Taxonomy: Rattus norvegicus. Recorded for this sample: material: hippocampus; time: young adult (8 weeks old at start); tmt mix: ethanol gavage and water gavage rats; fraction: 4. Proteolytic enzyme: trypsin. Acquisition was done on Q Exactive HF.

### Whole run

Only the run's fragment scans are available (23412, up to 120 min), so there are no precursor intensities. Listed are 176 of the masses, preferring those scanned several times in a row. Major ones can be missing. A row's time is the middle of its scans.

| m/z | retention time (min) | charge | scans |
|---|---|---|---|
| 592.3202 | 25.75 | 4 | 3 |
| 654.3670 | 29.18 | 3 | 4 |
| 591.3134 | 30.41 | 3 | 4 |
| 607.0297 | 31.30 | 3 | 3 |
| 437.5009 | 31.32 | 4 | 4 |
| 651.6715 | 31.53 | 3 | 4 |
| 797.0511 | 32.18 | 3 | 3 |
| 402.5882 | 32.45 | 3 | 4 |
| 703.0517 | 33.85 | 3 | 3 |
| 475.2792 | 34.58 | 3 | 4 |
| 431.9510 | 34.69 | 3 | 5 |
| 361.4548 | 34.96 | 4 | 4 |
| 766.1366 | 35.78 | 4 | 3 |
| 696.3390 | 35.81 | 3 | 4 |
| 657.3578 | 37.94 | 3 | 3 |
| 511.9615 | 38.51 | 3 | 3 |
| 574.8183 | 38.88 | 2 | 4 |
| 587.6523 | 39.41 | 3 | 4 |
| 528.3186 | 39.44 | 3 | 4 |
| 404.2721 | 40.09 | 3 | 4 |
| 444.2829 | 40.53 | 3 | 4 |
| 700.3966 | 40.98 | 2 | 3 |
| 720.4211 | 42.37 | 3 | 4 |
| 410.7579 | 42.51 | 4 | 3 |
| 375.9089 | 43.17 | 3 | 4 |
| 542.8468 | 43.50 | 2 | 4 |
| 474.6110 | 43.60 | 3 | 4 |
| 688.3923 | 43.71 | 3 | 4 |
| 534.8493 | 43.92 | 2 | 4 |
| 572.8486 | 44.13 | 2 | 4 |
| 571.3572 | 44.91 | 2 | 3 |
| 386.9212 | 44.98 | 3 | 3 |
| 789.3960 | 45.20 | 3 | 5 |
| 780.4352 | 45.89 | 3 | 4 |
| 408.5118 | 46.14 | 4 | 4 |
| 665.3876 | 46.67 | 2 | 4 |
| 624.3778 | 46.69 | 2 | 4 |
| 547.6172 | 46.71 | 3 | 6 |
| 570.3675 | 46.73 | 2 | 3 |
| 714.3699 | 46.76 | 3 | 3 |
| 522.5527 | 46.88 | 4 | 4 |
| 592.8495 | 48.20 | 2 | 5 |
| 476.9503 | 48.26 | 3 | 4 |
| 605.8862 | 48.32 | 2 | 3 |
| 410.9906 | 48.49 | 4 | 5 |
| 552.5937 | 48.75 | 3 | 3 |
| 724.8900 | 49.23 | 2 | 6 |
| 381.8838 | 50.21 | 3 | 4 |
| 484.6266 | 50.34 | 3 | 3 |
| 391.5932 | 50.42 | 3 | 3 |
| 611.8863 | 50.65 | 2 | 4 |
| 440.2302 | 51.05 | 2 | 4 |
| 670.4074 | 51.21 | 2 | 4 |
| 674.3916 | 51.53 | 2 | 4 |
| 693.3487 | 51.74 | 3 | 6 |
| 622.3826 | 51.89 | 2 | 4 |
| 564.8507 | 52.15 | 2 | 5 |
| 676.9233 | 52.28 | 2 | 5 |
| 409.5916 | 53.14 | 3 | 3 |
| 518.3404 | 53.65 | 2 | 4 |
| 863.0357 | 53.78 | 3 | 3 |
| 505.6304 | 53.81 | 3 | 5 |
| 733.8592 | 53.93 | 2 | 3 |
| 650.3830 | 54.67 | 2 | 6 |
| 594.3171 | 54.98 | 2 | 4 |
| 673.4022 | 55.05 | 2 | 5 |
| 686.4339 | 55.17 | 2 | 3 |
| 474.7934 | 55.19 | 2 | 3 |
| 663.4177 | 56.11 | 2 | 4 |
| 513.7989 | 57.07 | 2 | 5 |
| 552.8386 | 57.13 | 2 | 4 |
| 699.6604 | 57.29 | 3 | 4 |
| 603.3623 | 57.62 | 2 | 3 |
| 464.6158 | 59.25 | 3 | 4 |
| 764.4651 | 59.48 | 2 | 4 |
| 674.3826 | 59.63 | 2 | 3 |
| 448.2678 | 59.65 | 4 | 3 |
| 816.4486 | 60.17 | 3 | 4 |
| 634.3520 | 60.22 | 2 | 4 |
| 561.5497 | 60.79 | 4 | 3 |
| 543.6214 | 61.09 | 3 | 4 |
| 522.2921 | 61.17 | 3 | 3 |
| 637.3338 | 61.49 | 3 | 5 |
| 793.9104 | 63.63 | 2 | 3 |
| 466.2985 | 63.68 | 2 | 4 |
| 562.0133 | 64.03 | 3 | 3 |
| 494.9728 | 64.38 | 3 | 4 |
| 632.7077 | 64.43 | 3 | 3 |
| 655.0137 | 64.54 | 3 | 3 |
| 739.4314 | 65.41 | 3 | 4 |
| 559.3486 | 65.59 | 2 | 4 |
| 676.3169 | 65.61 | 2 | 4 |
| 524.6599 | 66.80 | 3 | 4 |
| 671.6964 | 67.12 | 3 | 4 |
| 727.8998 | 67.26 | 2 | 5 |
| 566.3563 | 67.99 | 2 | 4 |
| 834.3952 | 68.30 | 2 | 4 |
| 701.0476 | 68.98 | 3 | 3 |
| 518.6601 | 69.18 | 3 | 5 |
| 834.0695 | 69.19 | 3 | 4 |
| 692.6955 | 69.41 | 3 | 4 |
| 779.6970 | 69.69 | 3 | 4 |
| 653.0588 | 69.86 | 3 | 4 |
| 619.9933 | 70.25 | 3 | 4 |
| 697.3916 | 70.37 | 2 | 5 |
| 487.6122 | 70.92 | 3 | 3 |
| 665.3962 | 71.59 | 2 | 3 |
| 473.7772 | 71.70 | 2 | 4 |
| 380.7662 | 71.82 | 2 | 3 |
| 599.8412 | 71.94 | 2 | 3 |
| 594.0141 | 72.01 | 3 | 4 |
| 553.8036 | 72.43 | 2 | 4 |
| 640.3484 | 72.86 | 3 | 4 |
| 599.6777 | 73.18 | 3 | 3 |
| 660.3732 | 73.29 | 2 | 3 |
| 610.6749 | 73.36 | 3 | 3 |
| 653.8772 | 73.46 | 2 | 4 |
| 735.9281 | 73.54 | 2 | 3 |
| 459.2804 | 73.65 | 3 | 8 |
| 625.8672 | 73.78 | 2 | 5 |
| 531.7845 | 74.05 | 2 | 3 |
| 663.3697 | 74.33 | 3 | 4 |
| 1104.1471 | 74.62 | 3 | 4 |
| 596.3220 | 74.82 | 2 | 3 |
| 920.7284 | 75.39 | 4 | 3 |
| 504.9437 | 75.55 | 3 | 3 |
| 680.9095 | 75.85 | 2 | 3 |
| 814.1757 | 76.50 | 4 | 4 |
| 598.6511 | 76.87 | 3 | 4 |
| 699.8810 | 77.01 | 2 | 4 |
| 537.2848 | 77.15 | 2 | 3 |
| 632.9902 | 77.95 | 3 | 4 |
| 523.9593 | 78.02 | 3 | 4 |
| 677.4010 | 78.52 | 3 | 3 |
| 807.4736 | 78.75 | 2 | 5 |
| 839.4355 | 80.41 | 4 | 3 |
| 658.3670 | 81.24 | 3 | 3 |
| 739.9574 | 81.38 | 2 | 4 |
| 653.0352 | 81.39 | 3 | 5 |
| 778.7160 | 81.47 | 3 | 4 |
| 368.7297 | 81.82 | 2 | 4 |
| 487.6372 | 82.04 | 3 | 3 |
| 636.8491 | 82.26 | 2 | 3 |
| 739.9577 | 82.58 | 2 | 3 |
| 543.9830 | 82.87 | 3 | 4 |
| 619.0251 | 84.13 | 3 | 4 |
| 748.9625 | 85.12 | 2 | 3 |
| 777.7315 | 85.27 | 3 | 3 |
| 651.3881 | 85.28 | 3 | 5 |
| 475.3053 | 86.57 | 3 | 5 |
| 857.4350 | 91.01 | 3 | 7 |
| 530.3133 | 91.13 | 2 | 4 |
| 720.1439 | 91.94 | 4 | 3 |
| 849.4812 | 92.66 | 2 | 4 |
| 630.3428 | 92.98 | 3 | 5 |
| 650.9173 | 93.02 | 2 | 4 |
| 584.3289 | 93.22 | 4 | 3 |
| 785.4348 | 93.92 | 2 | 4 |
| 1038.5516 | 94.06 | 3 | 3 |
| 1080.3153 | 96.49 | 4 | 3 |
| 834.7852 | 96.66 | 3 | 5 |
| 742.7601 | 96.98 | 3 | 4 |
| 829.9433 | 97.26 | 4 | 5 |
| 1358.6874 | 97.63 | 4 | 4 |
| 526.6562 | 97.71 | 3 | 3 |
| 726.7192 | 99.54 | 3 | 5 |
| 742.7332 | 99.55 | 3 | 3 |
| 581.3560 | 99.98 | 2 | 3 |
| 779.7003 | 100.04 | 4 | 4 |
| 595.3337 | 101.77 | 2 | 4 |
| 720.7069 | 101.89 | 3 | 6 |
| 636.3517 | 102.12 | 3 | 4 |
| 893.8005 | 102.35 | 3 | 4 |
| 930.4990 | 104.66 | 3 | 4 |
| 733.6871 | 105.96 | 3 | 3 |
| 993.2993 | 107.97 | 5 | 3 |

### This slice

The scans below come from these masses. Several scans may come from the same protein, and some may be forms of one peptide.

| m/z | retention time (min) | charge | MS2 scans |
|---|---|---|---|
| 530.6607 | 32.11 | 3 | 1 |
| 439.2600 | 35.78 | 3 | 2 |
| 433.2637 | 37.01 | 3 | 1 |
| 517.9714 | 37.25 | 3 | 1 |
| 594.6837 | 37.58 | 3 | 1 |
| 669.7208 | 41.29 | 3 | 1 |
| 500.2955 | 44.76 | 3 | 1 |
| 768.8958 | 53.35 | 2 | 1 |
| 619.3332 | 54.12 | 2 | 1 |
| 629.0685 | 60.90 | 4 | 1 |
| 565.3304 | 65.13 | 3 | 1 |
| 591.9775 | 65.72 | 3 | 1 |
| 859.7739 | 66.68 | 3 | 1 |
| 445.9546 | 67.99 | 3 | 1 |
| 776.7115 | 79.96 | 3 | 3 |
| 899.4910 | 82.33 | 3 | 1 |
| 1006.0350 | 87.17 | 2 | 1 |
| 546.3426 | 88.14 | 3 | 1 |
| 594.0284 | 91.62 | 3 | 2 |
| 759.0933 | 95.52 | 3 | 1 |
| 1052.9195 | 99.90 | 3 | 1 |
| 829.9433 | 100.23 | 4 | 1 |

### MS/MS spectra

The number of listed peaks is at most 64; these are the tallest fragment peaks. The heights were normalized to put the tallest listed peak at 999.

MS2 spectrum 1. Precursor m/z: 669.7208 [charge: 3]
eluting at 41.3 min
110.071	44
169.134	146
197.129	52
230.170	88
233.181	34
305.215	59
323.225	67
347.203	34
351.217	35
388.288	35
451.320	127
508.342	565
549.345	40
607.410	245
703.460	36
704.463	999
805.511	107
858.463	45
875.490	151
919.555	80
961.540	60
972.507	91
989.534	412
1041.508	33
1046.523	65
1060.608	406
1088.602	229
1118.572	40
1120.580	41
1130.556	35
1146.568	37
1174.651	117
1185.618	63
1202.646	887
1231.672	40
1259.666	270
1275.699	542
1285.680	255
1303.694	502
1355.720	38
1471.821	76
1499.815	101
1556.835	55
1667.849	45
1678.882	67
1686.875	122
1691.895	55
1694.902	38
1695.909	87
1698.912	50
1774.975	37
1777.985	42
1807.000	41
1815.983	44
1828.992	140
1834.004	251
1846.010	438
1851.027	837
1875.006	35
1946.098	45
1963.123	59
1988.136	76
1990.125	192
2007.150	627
Top candidate: [TMTpro]-RSPTENVNTPVGK[TMTpro]
Posterior probability: 0.99
Other possibilities: nothing close
From: MAP kinase-activating death domain protein (Madd, O08873)
Fragment annotation:
* 704.463 = y4
* 1202.646 = b8
* 2007.150 = p
* 508.342 = y2
* 1275.699 = a9
* 1303.694 = b9
* 989.534 = b6
* 1060.608 = a7
* 1285.680 = b9-H2O
* 607.410 = y3
* 1088.602 = b7
* 875.490 = b5
* 169.134 = int. PV-CO
* 451.320 = y1
* 1174.651 = a8
* 805.511 = y5
* 1499.815 = b11
* 972.507 = b6-NH3
* 919.555 = y6
* 1471.821 = a11
* 1185.618 = b8-NH3
* 961.540 = a6
* 305.215 = cleaved tag
* 1556.835 = b12
* 197.129 = int. PV
* 858.463 = b5-NH3

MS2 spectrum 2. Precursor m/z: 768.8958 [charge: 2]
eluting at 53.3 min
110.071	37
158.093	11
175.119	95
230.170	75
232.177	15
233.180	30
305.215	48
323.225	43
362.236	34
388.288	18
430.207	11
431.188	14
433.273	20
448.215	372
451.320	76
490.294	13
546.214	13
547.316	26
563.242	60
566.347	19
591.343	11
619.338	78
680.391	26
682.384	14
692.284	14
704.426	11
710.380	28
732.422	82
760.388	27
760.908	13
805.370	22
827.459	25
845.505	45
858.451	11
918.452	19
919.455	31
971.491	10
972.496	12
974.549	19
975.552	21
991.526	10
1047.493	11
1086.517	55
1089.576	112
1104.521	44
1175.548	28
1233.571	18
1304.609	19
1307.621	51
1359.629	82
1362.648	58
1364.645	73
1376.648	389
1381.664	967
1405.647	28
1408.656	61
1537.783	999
Top candidate: [TMTpro]-GAGEILEDGSER
Posterior probability: 0.99
Other possibilities: nothing close
From: Anaphase-promoting complex subunit 16 (Anapc16, D3ZDN9)
Fragment annotation:
* 448.215 = y4
* 1089.576 = b8
* 175.119 = y1
* 732.422 = b5
* 619.338 = b4
* 563.242 = y5
* 305.215 = cleaved tag
* 845.505 = b6
* 1104.521 = y10
* 362.236 = b1
* 1175.548 = y11
* 760.388 = p-NH3 2+
* 805.370 = y7
* 975.552 = b7 M+1
* 433.273 = b2
* 974.549 = b7
* 918.452 = y8
* 692.284 = y6
* 431.188 = y4-NH3
* 546.214 = y5-NH3
* 490.294 = b3
* 704.426 = a5
* 430.207 = y4-H2O
* 158.093 = y1-NH3
* 591.343 = a4
* 1047.493 = y9
Probable second peptide in the scan: [TMTpro]-GGQYFNDK[TMTpro] (2+), giving y1 451.320, b3 547.316, y2 566.347, y3 680.391, b4 710.380, y4 827.459, b6 971.491, b7 1086.517

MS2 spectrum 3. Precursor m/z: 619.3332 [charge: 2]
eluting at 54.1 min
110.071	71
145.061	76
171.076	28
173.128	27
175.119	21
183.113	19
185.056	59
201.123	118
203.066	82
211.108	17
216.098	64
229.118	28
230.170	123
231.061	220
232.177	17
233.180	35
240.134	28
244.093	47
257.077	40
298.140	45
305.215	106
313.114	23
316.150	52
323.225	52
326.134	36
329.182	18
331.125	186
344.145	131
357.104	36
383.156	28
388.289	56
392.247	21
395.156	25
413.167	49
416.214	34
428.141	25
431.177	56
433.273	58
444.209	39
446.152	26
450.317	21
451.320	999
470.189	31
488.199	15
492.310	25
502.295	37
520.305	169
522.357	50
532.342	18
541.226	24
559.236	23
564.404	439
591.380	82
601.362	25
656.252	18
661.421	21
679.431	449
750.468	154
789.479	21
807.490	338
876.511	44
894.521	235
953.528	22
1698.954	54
Top candidate: DDLSGADIK[TMTpro]
Posterior probability: 0.99
Other possibilities: nothing close
From: 26S proteasome regulatory subunit 4 (Psmc1, P62193)
Fragment annotation:
* 451.320 = y1
* 679.431 = y3
* 564.404 = y2
* 807.490 = y5
* 894.521 = y6
* 231.061 = b2
* 331.125 = int. SGAD
* 750.468 = y4
* 344.145 = b3
* 201.123 = int. LS
* 305.215 = cleaved tag
* 203.066 = a2
* 145.061 = int. SG
* 216.098 = int. SGA
* 431.177 = b4
* 316.150 = a3
* 413.167 = b4-H2O
* 244.093 = int. GAD
* 876.511 = y6-H2O
* 326.134 = b3-H2O
* 470.189 = b5-H2O
* 229.118 = int. DL
* 173.128 = int. LS-CO
* 541.226 = b6-H2O
* 559.236 = b6
* 789.479 = y5-H2O
* 661.421 = y3-H2O
* 183.113 = int. LS-H2O
* 656.252 = b7-H2O
* 329.182 = int. LSGA
* 488.199 = b5

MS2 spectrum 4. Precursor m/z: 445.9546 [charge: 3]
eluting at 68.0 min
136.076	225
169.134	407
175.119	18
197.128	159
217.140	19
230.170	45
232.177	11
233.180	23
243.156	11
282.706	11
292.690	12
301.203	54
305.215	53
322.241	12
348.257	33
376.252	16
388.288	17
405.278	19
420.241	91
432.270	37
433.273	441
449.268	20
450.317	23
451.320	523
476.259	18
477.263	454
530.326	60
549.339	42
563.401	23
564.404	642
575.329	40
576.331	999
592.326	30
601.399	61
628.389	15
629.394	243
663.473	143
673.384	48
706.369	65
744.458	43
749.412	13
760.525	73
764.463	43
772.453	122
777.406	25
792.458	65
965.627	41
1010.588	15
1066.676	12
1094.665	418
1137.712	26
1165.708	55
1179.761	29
Top candidate: [TMTpro]-DGVPVIK[TMTpro]
Posterior probability: 0.99
Other possibilities: nothing close
From: Ragulator complex protein LAMTOR3 (Lamtor3, Q5U204)
Fragment annotation:
* 576.331 = b3
* 564.404 = y2
* 451.320 = y1
* 477.263 = b2
* 169.134 = int. VP-CO
* 197.128 = int. VP
* 663.473 = y3
* 772.453 = b5
* 420.241 = b1
* 760.525 = y4
* 305.215 = cleaved tag
* 673.384 = b4
* 744.458 = a5
* 449.268 = a2
* 282.706 = y2 2+

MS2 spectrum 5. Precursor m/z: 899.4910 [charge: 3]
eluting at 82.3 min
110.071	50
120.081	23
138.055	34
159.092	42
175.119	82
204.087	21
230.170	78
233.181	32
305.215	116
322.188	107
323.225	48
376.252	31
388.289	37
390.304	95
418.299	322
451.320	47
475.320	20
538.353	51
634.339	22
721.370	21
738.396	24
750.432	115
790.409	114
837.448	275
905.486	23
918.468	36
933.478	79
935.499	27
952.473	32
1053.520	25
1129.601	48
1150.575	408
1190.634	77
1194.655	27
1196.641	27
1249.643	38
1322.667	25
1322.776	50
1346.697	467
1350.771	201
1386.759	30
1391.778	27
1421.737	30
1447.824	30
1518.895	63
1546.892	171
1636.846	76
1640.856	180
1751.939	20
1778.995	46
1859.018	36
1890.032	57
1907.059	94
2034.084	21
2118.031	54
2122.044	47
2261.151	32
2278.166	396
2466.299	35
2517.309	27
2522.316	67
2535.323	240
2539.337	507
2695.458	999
Top candidate: [TMTpro]-LPC[Carbamidomethyl]DQK[TMTpro]PVPTDSSVLEFR
Posterior probability: 0.99
Other possibilities: nothing close
From: Family with sequence similarity 124 member A (Fam124a, A0A0G2JV50)
Fragment annotation:
* 1346.697 = y12
* 1150.575 = y10
* 418.299 = b1
* 837.448 = y7
* 1350.771 = b6
* 1546.892 = b8
* 305.215 = cleaved tag
* 790.409 = b4
* 322.188 = y2
* 390.304 = a1
* 1907.059 = y14
* 175.119 = y1
* 933.478 = int. PC[Carbamidomethyl]DQK[TMTpro]
* 1518.895 = a8
* 1890.032 = y14-NH3
* 1322.776 = a6
* 1778.995 = y13
* 1249.643 = y11
* 918.468 = b5
* 2261.151 = y17-H2O
* 952.473 = y8
* 1447.824 = b7
* 1053.520 = y9
* 120.081 = imm F
* 2034.084 = b13

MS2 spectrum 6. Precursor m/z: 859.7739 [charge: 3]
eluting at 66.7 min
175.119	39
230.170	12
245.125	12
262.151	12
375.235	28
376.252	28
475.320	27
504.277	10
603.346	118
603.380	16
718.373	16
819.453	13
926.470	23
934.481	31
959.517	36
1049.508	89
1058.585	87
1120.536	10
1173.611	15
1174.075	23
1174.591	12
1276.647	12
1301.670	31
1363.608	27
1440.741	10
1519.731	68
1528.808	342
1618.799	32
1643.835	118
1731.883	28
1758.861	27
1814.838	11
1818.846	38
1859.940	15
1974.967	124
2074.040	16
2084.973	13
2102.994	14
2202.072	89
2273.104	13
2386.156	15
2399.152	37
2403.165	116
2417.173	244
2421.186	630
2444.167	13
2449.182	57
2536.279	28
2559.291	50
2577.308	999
Top candidate: [TMTpro]-AVQSEDDARQDVIQDVEISR
Posterior probability: 0.99
Other possibilities: nothing close
From: MAP kinase-activating death domain protein (Madd, O08873)
Fragment annotation:
* 2577.308 = p
* 1528.808 = y13
* 1974.967 = b15
* 603.346 = y5
* 1643.835 = y14
* 1049.508 = b7
* 2202.072 = y19
* 1058.585 = y9
* 1519.731 = b11
* 175.119 = y1
* 959.517 = y8
* 1618.799 = b12
* 1301.670 = y11
* 934.481 = b6
* 376.252 = b1
* 375.235 = y3
* 1731.883 = b13
* 1758.861 = y15
* 475.320 = b2
* 718.373 = y6
* 2074.040 = b16
* 603.380 = b3
* 1859.940 = b14
* 2386.156 = b19-NH3
* 1173.611 = y10
* 2102.994 = y18
* 2084.973 = y18-H2O
* 819.453 = b5
* 262.151 = y2
* 245.125 = y2-NH3
* 1276.647 = b9
* 1120.536 = b8
* 504.277 = y4
* 1440.741 = y12-NH3

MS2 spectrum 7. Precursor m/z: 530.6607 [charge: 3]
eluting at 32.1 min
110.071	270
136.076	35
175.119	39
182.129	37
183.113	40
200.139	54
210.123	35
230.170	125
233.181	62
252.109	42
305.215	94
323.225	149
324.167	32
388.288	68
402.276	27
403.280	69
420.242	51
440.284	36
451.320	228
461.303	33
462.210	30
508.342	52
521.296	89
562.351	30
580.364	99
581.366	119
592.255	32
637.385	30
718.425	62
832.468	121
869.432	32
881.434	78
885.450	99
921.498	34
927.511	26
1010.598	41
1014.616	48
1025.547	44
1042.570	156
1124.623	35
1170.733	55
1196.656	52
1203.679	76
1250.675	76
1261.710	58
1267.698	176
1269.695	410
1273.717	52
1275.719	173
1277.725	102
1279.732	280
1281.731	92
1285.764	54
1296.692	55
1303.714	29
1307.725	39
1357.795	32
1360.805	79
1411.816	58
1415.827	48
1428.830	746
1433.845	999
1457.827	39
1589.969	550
Top candidate: no peptide assigned

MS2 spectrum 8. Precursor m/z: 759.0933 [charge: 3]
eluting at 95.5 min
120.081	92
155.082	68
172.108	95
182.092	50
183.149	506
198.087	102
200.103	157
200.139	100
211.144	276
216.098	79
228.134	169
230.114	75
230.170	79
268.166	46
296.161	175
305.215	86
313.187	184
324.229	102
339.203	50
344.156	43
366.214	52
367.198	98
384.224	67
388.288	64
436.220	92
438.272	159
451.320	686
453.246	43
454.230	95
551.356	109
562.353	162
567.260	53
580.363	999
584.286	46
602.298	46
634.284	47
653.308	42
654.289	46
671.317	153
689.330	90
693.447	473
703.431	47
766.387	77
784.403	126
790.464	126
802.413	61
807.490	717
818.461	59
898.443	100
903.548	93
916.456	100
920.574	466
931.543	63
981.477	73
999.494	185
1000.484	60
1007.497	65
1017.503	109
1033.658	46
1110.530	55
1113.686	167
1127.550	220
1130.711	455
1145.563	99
Top candidate: QALASMSLNTQPILNLEK[TMTpro]
Posterior probability: 0.99
Other possibilities: nothing close
From: MAP kinase-activating death domain protein (Madd, O08873)
Fragment annotation:
* 580.363 = y2
* 807.490 = y4
* 451.320 = y1
* 183.149 = int. PI-CO
* 693.447 = y3
* 920.574 = y5
* 1130.711 = y7
* 211.144 = int. PI
* 1127.550 = b11-H2O
* 999.494 = b10-H2O
* 313.187 = b3
* 296.161 = b3-NH3
* 228.134 = int. LN
* 1113.686 = y7-NH3
* 562.353 = y2-H2O
* 438.272 = int. PILN
* 200.103 = b2
* 671.317 = b7-H2O
* 790.464 = y4-NH3
* 784.403 = b8-H2O
* 551.356 = int. PILNL
* 1017.503 = b10
* 324.229 = int. PIL
* 198.087 = int. NT-H2O
* 898.443 = b9-H2O
* 200.139 = int. LN-CO
* 916.456 = b9
* 1145.563 = b11
* 367.198 = b4-NH3
* 454.230 = b5-NH3
* 172.108 = a2
* 903.548 = y5-NH3
* 689.330 = b7
* 305.215 = cleaved tag
* 216.098 = int. NT
* 230.114 = int. TQ
* 384.224 = b4
* 802.413 = b8
* 1000.484 = b10-NH3
* 366.214 = b4-H2O
* 339.203 = int. QPI
* 182.092 = b2-H2O
* 584.286 = b6-H2O
* 602.298 = b6
* 1033.658 = y6
* 344.156 = int. NTQ
* 453.246 = b5-H2O

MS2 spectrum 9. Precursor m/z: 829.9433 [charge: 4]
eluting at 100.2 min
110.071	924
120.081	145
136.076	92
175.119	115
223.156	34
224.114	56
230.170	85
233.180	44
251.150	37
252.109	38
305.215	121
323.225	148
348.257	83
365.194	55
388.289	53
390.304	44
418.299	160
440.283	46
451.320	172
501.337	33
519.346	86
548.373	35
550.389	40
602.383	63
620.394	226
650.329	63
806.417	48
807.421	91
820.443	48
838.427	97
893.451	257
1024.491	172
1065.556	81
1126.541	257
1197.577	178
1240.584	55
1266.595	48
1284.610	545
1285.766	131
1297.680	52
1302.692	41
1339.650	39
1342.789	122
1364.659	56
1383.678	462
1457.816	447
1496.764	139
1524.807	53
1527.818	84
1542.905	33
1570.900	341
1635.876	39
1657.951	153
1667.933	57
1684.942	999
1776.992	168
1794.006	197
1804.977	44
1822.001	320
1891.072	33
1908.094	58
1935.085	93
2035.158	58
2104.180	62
Top candidate: no confident match

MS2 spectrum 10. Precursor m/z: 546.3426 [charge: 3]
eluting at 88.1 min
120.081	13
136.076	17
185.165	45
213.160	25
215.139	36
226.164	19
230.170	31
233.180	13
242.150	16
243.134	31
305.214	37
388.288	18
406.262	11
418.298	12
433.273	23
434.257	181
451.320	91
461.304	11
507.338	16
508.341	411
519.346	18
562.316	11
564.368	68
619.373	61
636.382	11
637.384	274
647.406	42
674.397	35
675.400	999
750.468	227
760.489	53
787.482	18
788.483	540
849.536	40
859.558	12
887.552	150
Top candidate: [TMTpro]-EIQIVLEGK[TMTpro]
Posterior probability: 0.99
Other possibilities: nothing close
From: ATP-dependent zinc metalloprotease YME1L1 (Yme1l1, Q925S8)
Fragment annotation:
* 675.400 = b3
* 788.483 = b4
* 508.341 = y2
* 637.384 = y3
* 750.468 = y4
* 434.257 = b1
* 887.552 = b5
* 451.320 = y1
* 619.373 = y3-H2O
* 760.489 = a4
* 185.165 = int. IV-CO
* 647.406 = a3
* 849.536 = y5
* 305.214 = cleaved tag
* 215.139 = int. LE-CO
* 243.134 = int. LE
* 213.160 = int. IV
* 226.164 = y1 2+
* 519.346 = a2
* 242.150 = int. IQ
* 859.558 = a5
* 406.262 = a1

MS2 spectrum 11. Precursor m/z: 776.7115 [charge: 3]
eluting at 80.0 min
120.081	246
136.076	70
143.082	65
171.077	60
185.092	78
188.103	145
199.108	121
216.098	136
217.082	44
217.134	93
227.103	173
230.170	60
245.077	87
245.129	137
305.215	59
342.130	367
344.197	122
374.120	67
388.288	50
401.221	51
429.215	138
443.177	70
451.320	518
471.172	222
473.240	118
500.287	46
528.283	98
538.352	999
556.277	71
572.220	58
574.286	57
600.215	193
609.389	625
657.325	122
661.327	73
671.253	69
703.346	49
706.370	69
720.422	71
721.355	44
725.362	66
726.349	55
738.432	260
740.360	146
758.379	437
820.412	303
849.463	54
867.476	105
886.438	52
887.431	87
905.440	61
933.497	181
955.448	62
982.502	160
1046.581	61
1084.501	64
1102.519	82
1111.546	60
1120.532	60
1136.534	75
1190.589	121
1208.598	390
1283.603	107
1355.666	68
Top candidate: NTPSPFVETFPEDEEASK[TMTpro]
Posterior probability: 0.99
Other possibilities: nothing close
From: Glutamate--cysteine ligase catalytic subunit (Gclc, P19468)
Fragment annotation:
* 538.352 = y2
* 609.389 = y3
* 451.320 = y1
* 1208.598 = y8
* 342.130 = int. PED
* 738.432 = y4
* 120.081 = imm F
* 471.172 = int. PEDE
* 600.215 = int. PEDEE
* 227.103 = int. PE
* 982.502 = y6
* 188.103 = a2
* 429.215 = int. PSPF
* 245.129 = int. PF
* 216.098 = b2
* 657.325 = int. PSPFVE
* 344.197 = int. PFV
* 1190.589 = y8-H2O
* 199.108 = int. TP
* 473.240 = int. PFVE
* 867.476 = y5
* 528.283 = int. PSPFV
* 217.134 = int. PF-CO
* 245.077 = int. ED
* 1102.519 = b10-H2O
* 185.092 = int. PS
* 556.277 = y7 2+
* 720.422 = y4-H2O
* 671.253 = int. PEDEEA
* 1355.666 = y9
* 374.120 = int. EDE
* 725.362 = b7-H2O
* 955.448 = b9-H2O
* 1111.546 = y7
* 1120.532 = b10
* 305.215 = cleaved tag
* 574.286 = int. PFVET
* 726.349 = b7-NH3
* 849.463 = y5-H2O
* 721.355 = int. PFVETF
* 217.082 = int. ED-CO

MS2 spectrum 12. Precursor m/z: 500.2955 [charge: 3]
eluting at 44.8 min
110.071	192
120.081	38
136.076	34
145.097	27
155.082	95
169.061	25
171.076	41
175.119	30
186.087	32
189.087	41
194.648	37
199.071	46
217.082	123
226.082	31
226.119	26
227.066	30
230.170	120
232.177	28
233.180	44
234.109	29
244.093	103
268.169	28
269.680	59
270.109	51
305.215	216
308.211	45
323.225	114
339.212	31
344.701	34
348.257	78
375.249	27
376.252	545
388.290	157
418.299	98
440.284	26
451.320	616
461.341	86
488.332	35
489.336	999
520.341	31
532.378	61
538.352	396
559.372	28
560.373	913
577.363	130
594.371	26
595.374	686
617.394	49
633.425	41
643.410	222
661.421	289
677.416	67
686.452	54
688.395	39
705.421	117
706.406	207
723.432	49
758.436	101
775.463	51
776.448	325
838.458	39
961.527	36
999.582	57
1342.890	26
Top candidate: [TMTpro]-ALATDQGSK[TMTpro]
Posterior probability: 0.99
Other possibilities: nothing close
From: Ragulator complex protein LAMTOR3 (Lamtor3, Q5U204)
Fragment annotation:
* 489.336 = b2
* 560.373 = b3
* 595.374 = y3
* 451.320 = y1
* 376.252 = b1
* 538.352 = y2
* 776.448 = b5
* 661.421 = b4
* 643.410 = b4-H2O
* 305.215 = cleaved tag
* 706.406 = y4-NH3
* 577.363 = y3-H2O
* 217.082 = int. TD
* 705.421 = y4-H2O
* 244.093 = int. DQ
* 758.436 = b5-H2O
* 461.341 = a2
* 348.257 = a1
* 532.378 = a3
* 269.680 = y2 2+
* 723.432 = y4
* 199.071 = int. TD-H2O
* 633.425 = a4
* 189.087 = int. TD-CO
* 838.458 = y5
* 961.527 = b7
* 186.087 = int. QG
* 520.341 = y2-H2O

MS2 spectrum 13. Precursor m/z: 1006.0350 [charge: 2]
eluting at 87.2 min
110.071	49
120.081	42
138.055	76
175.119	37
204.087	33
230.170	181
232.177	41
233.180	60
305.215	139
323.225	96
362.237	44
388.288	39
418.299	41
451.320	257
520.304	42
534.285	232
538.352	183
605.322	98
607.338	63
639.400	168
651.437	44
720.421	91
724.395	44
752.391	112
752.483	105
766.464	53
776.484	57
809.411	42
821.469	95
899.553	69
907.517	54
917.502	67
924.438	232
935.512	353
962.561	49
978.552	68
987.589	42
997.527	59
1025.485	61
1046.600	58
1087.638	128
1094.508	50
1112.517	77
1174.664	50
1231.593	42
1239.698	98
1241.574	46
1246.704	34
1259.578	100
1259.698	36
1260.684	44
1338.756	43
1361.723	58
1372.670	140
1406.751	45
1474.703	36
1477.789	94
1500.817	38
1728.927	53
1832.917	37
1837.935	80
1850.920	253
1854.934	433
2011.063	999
Top candidate: [TMTpro]-GGDAFGDTSFLTSK[TMTpro]
Posterior probability: 0.99
Other possibilities: nothing close
From: CDC42 effector protein (Rho GTPase binding) 4 (Predicted), isoform CRA_a (Cdc42ep4, A0A8I5Y758)
Fragment annotation:
* 2011.063 = p
* 451.320 = y1
* 924.438 = b7
* 534.285 = b3
* 538.352 = y2
* 639.400 = y3
* 1372.670 = b11
* 305.215 = cleaved tag
* 1087.638 = y7
* 752.391 = b5
* 752.483 = y4
* 1259.578 = b10
* 605.322 = b4
* 1477.789 = y11
* 1112.517 = b9
* 899.553 = y5
* 1025.485 = b8
* 997.527 = p-NH3 2+
* 1094.508 = b9-H2O
* 1241.574 = b10-H2O
* 1406.751 = y10
* 362.237 = b1
* 724.395 = a5
* 809.411 = b6
* 120.081 = imm F
* 1231.593 = a10

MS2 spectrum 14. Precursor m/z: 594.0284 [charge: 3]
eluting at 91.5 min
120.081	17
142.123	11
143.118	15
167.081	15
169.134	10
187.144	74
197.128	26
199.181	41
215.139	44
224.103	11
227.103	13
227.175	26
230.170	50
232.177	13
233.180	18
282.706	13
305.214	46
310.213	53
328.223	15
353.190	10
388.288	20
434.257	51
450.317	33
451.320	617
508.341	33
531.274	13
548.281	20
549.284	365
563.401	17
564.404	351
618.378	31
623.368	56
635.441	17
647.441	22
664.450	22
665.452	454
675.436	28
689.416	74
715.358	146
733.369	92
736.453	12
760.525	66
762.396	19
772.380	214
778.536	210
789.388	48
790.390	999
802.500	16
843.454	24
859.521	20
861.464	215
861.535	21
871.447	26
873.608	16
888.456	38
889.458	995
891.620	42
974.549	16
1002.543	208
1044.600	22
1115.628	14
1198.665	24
Top candidate: [TMTpro]-EDPSGVILTLK[TMTpro]
Posterior probability: 0.99
Other possibilities: nothing close
From: Connector enhancer of kinase suppressor of ras 2 (Cnksr2, Q9Z1T4)
Fragment annotation:
* 790.390 = b5
* 889.458 = b6
* 451.320 = y1
* 665.452 = y3
* 549.284 = b2
* 564.404 = y2
* 861.464 = a6
* 772.380 = b5-H2O
* 778.536 = y4
* 1002.543 = b7
* 715.358 = b4-H2O
* 733.369 = b4
* 187.144 = int. LT-CO
* 760.525 = y4-H2O
* 310.213 = int. ILT-H2O
* 434.257 = b1
* 305.214 = cleaved tag
* 215.139 = int. LT
* 891.620 = y5
* 199.181 = int. IL-CO
* 871.447 = b6-H2O
* 197.128 = int. LT-H2O
* 227.175 = int. IL
* 1198.665 = b9-H2O
* 647.441 = y3-H2O
* 762.396 = a5
* 873.608 = y5-H2O
* 974.549 = a7
* 328.223 = int. ILT
* 1115.628 = b8
* 282.706 = y2 2+
* 531.274 = b2-H2O
Probable second peptide in the scan: [TMTpro]-VVDALGNAIDGK[TMTpro] (3+), giving y2 508.341, b3 618.378, y3 623.368, b4 689.416, y4 736.453, b5 802.500, b6 859.521, b8 1044.600

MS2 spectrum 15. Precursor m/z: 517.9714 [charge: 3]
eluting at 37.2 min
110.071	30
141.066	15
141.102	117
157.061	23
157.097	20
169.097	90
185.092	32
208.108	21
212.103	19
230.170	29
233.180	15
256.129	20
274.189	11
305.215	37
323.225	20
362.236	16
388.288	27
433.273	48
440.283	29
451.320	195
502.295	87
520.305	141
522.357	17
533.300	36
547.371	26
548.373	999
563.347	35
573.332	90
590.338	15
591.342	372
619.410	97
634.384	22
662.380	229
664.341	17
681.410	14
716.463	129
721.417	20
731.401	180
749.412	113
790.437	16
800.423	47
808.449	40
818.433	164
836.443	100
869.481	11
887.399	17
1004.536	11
Top candidate: [TMTpro]-GASAASSPAPK[TMTpro]
Posterior probability: 0.99
Other possibilities: nothing close
From: H1.10 linker histone (H1f10, D3ZIX4)
Fragment annotation:
* 548.373 = y2
* 591.342 = b4
* 662.380 = b5
* 451.320 = y1
* 731.401 = b6-H2O
* 818.433 = b7-H2O
* 520.305 = b3
* 716.463 = y4
* 141.102 = int. PA-CO
* 749.412 = b6
* 836.443 = b7
* 619.410 = y3
* 573.332 = b4-H2O
* 169.097 = int. PA
* 502.295 = b3-H2O
* 433.273 = b2
* 808.449 = a7
* 305.215 = cleaved tag
* 563.347 = a4
* 185.092 = int. SP
* 634.384 = a5
* 721.417 = a6
* 256.129 = int. SPA
* 157.097 = int. SP-CO
* 362.236 = b1
* 1004.536 = b9

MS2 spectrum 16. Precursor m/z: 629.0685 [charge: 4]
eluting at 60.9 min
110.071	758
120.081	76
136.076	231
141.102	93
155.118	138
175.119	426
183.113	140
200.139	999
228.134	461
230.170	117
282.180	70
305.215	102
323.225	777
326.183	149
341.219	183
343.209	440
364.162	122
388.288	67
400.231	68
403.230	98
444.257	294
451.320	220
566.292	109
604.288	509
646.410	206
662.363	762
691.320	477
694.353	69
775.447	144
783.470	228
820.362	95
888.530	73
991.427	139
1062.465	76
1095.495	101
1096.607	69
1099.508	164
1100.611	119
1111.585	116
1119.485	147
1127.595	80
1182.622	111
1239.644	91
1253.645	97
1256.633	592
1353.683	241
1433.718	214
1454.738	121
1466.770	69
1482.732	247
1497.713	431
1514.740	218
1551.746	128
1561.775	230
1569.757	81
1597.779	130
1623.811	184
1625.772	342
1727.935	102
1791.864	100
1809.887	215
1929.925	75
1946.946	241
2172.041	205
Top candidate: [TMTpro]-NLIPEHWSLGAGNESC[Carbamidomethyl]TPAR
Posterior probability: 0.90
Other possibilities: nothing close
From: Aquaporin-4 (Aqp4, A0A0G2K336)
Fragment annotation:
* 110.071 = imm H
* 604.288 = y5
* 691.320 = y6
* 343.209 = y3
* 175.119 = y1
* 444.257 = y4
* 326.183 = y3-NH3
* 1119.485 = y11
* 991.427 = y9
* 364.162 = int. PEH
* 305.215 = cleaved tag
* 820.362 = y7
* 1062.465 = y10

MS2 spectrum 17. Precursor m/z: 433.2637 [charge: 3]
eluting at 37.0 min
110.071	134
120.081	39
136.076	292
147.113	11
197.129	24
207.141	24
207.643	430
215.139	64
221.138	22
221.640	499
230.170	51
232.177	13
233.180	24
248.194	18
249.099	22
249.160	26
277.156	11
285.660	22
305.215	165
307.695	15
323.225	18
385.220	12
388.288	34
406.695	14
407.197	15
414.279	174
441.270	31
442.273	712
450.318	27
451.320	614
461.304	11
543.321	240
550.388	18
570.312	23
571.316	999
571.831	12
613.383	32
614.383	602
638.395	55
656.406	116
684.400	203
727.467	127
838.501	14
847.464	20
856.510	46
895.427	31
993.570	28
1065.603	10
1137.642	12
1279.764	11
Top candidate: NILTELYK[TMTpro]
Posterior probability: 0.85
Other possibilities: nothing close
From: Formin 1 (Fmn1, D4A4Y9)
Fragment annotation:
* 451.320 = y1
* 614.383 = y2
* 136.076 = imm Y
* 305.215 = cleaved tag
* 727.467 = y3
* 215.139 = int. LT
* 856.510 = y4
* 249.160 = int. LY-CO
* 197.129 = int. LT-H2O
* 847.464 = b7
* 307.695 = y2 2+
* 838.501 = y4-H2O
* 277.156 = int. LY

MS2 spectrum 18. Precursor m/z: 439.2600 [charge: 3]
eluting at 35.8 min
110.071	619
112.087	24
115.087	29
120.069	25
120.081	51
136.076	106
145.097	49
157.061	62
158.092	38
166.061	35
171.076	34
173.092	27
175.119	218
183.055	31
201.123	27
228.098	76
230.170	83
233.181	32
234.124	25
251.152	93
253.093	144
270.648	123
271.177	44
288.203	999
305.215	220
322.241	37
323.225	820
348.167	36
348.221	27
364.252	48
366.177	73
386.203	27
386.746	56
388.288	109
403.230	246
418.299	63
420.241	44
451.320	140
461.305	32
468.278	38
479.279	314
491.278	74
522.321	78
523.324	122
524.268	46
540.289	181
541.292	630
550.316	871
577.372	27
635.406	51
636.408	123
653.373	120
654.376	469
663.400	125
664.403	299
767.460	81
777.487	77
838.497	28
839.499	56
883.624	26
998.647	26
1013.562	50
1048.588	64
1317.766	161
Top candidate: [TMTpro]-SSALLHDLR
Posterior probability: 0.99
Other possibilities: nothing close
From: MAP kinase-activating death domain protein (Madd, O08873)
Fragment annotation:
* 288.203 = y2
* 550.316 = b3
* 110.071 = imm H
* 479.279 = b2
* 403.230 = y3
* 305.215 = cleaved tag
* 175.119 = y1
* 540.289 = y4
* 253.093 = int. HD
* 663.400 = b4
* 270.648 = y4 2+
* 653.373 = y5
* 251.152 = int. LH
* 522.321 = a3
* 366.177 = int. LHD
* 635.406 = a4
* 364.252 = a1
* 271.177 = y2-NH3
* 158.092 = y1-NH3
* 386.203 = y3-NH3
* 112.087 = imm R-NH3

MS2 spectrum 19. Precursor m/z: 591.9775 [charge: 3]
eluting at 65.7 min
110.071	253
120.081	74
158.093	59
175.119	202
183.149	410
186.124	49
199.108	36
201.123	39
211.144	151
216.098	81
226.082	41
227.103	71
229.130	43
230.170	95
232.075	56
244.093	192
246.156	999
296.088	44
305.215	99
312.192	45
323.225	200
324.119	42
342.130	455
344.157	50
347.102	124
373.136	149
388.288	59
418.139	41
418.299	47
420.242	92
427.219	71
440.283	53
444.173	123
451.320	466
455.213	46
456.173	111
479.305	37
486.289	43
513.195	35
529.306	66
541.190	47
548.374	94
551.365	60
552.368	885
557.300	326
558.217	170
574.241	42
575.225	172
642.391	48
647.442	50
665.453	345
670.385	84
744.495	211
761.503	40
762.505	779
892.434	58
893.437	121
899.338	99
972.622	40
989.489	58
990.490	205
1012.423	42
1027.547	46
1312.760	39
Top candidate: NEEANPEDIPLTK[TMTpro]
Posterior probability: 0.99
Other possibilities: nothing close
From: Protocadherin 7 (Pcdh7, A0A8I6AB03)
Fragment annotation:
* 552.368 = y2
* 762.505 = y4
* 451.320 = y1
* 342.130 = int. PED
* 665.453 = y3
* 744.495 = y4-H2O
* 244.093 = b2
* 558.217 = b5
* 373.136 = b3
* 444.173 = b4
* 456.173 = int. NPED
* 899.338 = b8
* 305.215 = cleaved tag
* 216.098 = a2
* 647.442 = y3-H2O
* 541.190 = b5-NH3
* 455.213 = int. PEDI
* 312.192 = int. PLT
* 324.119 = int. PED-H2O
* 1012.423 = b9
* 226.082 = b2-H2O

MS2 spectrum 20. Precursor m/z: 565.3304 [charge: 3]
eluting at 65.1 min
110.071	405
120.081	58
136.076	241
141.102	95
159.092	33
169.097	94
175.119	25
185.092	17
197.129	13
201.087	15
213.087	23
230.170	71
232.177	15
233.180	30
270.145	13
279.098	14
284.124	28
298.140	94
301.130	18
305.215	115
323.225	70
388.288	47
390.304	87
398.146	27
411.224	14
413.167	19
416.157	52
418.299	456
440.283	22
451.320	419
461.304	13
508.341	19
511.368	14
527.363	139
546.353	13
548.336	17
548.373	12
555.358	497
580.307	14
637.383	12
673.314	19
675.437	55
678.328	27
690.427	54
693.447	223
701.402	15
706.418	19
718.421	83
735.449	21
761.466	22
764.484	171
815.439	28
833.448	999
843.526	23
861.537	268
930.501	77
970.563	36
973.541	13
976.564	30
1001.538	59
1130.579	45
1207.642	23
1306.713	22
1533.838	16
Top candidate: [TMTpro]-LHYDPAELK[TMTpro]
Posterior probability: 0.99
Other possibilities: nothing close
From: Phosphorylase b kinase regulatory subunit (Phka2, A0A8I6A710)
Fragment annotation:
* 833.448 = b4
* 555.358 = b2
* 418.299 = b1
* 451.320 = y1
* 110.071 = imm H
* 861.537 = y5
* 136.076 = imm Y
* 693.447 = y3
* 764.484 = y4
* 527.363 = a2
* 305.215 = cleaved tag
* 141.102 = int. PA-CO
* 169.097 = int. PA
* 298.140 = int. PAE
* 390.304 = a1
* 718.421 = b3
* 930.501 = b5
* 1001.538 = b6
* 675.437 = y3-H2O
* 690.427 = a3
* 416.157 = int. HYD
* 1130.579 = b7
* 976.564 = y6
* 815.439 = b4-H2O
* 284.124 = int. DPA
* 213.087 = int. DP
* 843.526 = y5-H2O
* 413.167 = int. DPAE
* 301.130 = int. HY
* 185.092 = int. DP-CO
* 201.087 = int. AE
* 279.098 = int. YD
* 411.224 = int. PAEL
* 973.541 = a6

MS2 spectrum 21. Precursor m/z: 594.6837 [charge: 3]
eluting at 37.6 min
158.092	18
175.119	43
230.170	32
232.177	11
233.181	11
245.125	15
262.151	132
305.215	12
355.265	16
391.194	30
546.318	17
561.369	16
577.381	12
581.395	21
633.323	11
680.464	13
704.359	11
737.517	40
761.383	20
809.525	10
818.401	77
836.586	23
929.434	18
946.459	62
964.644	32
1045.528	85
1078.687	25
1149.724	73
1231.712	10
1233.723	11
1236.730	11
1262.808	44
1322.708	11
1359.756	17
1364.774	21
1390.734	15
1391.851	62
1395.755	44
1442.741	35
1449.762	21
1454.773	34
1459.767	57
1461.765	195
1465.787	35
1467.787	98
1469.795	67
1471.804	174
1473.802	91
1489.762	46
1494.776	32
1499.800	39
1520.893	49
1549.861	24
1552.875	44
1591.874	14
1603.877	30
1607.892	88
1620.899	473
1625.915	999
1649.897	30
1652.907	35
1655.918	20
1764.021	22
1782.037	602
Top candidate: [TMTpro]-K[TMTpro]VQGGALEESR
Posterior probability: 0.99
Other possibilities: nothing close
From: T-complex protein 1 subunit eta (Cct7, A0A8I6AR12)
Fragment annotation:
* 1782.037 = p
* 262.151 = y2
* 1045.528 = y10
* 818.401 = y8
* 1149.724 = b6
* 946.459 = y9
* 1391.851 = b8
* 1520.893 = b9
* 1262.808 = b7
* 175.119 = y1
* 737.517 = b1
* 964.644 = b3
* 391.194 = y3
* 1078.687 = b5
* 836.586 = b2
* 761.383 = y7
* 929.434 = y9-NH3
* 158.092 = y1-NH3
* 245.125 = y2-NH3
* 305.215 = cleaved tag
* 704.359 = y6
* 633.323 = y5

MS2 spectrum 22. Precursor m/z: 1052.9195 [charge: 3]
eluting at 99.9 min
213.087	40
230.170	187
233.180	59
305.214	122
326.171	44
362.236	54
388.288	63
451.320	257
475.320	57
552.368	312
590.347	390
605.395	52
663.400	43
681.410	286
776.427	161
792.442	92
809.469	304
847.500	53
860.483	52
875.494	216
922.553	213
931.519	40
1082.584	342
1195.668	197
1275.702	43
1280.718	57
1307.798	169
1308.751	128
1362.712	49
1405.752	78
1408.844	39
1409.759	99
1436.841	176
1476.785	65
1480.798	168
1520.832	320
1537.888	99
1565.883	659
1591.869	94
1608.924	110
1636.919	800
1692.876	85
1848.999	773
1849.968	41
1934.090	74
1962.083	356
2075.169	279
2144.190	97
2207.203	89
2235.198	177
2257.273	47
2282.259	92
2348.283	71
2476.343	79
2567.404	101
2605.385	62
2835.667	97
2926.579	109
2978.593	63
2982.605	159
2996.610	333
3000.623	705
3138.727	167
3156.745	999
Top candidate: [TMTpro]-GLDWVK[TMTpro]EEAPDILC[Carbamidomethyl]LQETK[TMTpro]
Posterior probability: 0.99
Other possibilities: nothing close
From: DNA repair nuclease/redox regulator APEX1 (Apex1, P43138)
Fragment annotation:
* 3156.745 = p
* 1636.919 = b9
* 1848.999 = b11
* 1565.883 = b8
* 590.347 = b3
* 1962.083 = b12
* 1082.584 = y6
* 1520.832 = y10
* 552.368 = y2
* 809.469 = y4
* 681.410 = y3
* 2075.169 = b13
* 451.320 = y1
* 875.494 = b5
* 922.553 = y5
* 1195.668 = y7
* 2235.198 = b14
* 1436.841 = b7
* 1307.798 = b6
* 776.427 = b4
* 1308.751 = y8
* 305.214 = cleaved tag
* 1608.924 = a9
* 2567.404 = y16
* 1537.888 = a8
* 1591.869 = y11
* 792.442 = y4-NH3
* 2282.259 = y14
* 2207.203 = a14
* 2476.343 = b16
* 1934.090 = a12
* 2348.283 = b15
* 2605.385 = b17
* 475.320 = b2
* 362.236 = b1
* 847.500 = a5
* 326.171 = int. PDI
* 663.400 = y3-H2O
* 1275.702 = y16-NH3 2+
* 1849.968 = y13
* 213.087 = int. PD
* 1408.844 = a7

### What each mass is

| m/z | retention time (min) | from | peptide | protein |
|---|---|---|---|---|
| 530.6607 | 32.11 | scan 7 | unknown | - |
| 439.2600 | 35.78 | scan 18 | [TMTpro]-SSALLHDLR | Madd |
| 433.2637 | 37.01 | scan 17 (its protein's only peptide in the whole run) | NILTELYK[TMTpro] | Fmn1 (rests on one peptide) |
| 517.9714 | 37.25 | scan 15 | [TMTpro]-GASAASSPAPK[TMTpro] | H1f10 |
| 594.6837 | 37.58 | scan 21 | [TMTpro]-K[TMTpro]VQGGALEESR | Cct7 |
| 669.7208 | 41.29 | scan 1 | [TMTpro]-RSPTENVNTPVGK[TMTpro] | Madd |
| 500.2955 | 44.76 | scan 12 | [TMTpro]-ALATDQGSK[TMTpro] | Lamtor3 |
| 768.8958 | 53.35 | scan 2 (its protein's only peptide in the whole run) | [TMTpro]-GAGEILEDGSER | Anapc16 (rests on one peptide) |
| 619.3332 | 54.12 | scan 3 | DDLSGADIK[TMTpro] | Psmc1 |
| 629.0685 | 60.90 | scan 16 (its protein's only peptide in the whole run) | [TMTpro]-NLIPEHWSLGAGNESC[Carbamidomethyl]TPAR | Aqp4 (rests on one peptide) |
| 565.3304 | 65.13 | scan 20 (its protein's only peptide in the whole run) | [TMTpro]-LHYDPAELK[TMTpro] | Phka2 (rests on one peptide) |
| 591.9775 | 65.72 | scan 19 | NEEANPEDIPLTK[TMTpro] | Pcdh7 |
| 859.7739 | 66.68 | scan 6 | [TMTpro]-AVQSEDDARQDVIQDVEISR | Madd |
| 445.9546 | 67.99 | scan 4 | [TMTpro]-DGVPVIK[TMTpro] | Lamtor3 |
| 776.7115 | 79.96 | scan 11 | NTPSPFVETFPEDEEASK[TMTpro] | Gclc |
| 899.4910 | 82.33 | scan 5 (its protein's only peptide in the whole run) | [TMTpro]-LPC[Carbamidomethyl]DQK[TMTpro]PVPTDSSVLEFR | Fam124a (rests on one peptide) |
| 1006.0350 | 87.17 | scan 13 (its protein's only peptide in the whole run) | [TMTpro]-GGDAFGDTSFLTSK[TMTpro] | Cdc42ep4 (rests on one peptide) |
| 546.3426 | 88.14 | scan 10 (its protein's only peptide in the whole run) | [TMTpro]-EIQIVLEGK[TMTpro] | Yme1l1 (rests on one peptide) |
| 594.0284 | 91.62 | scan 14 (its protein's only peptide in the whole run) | [TMTpro]-EDPSGVILTLK[TMTpro] | Cnksr2 (rests on one peptide) |
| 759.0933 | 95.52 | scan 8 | QALASMSLNTQPILNLEK[TMTpro] | Madd |
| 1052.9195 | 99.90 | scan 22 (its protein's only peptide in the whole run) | [TMTpro]-GLDWVK[TMTpro]EEAPDILC[Carbamidomethyl]LQETK[TMTpro] | Apex1 (rests on one peptide) |
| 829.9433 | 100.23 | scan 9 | unknown | - |

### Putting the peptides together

- Scans 1, 6, 8 and 18: 4 peptides of MAP kinase-activating death domain protein (Madd, O08873). These scans cover residues 236-244, 429-446, 965-984 and 1037-1049 of its 1602 residues.
- Scans 4 and 12: 2 peptides of Ragulator complex protein LAMTOR3 (Lamtor3, Q5U204). These scans cover residues 28-34 and 54-62 of its 124 residues.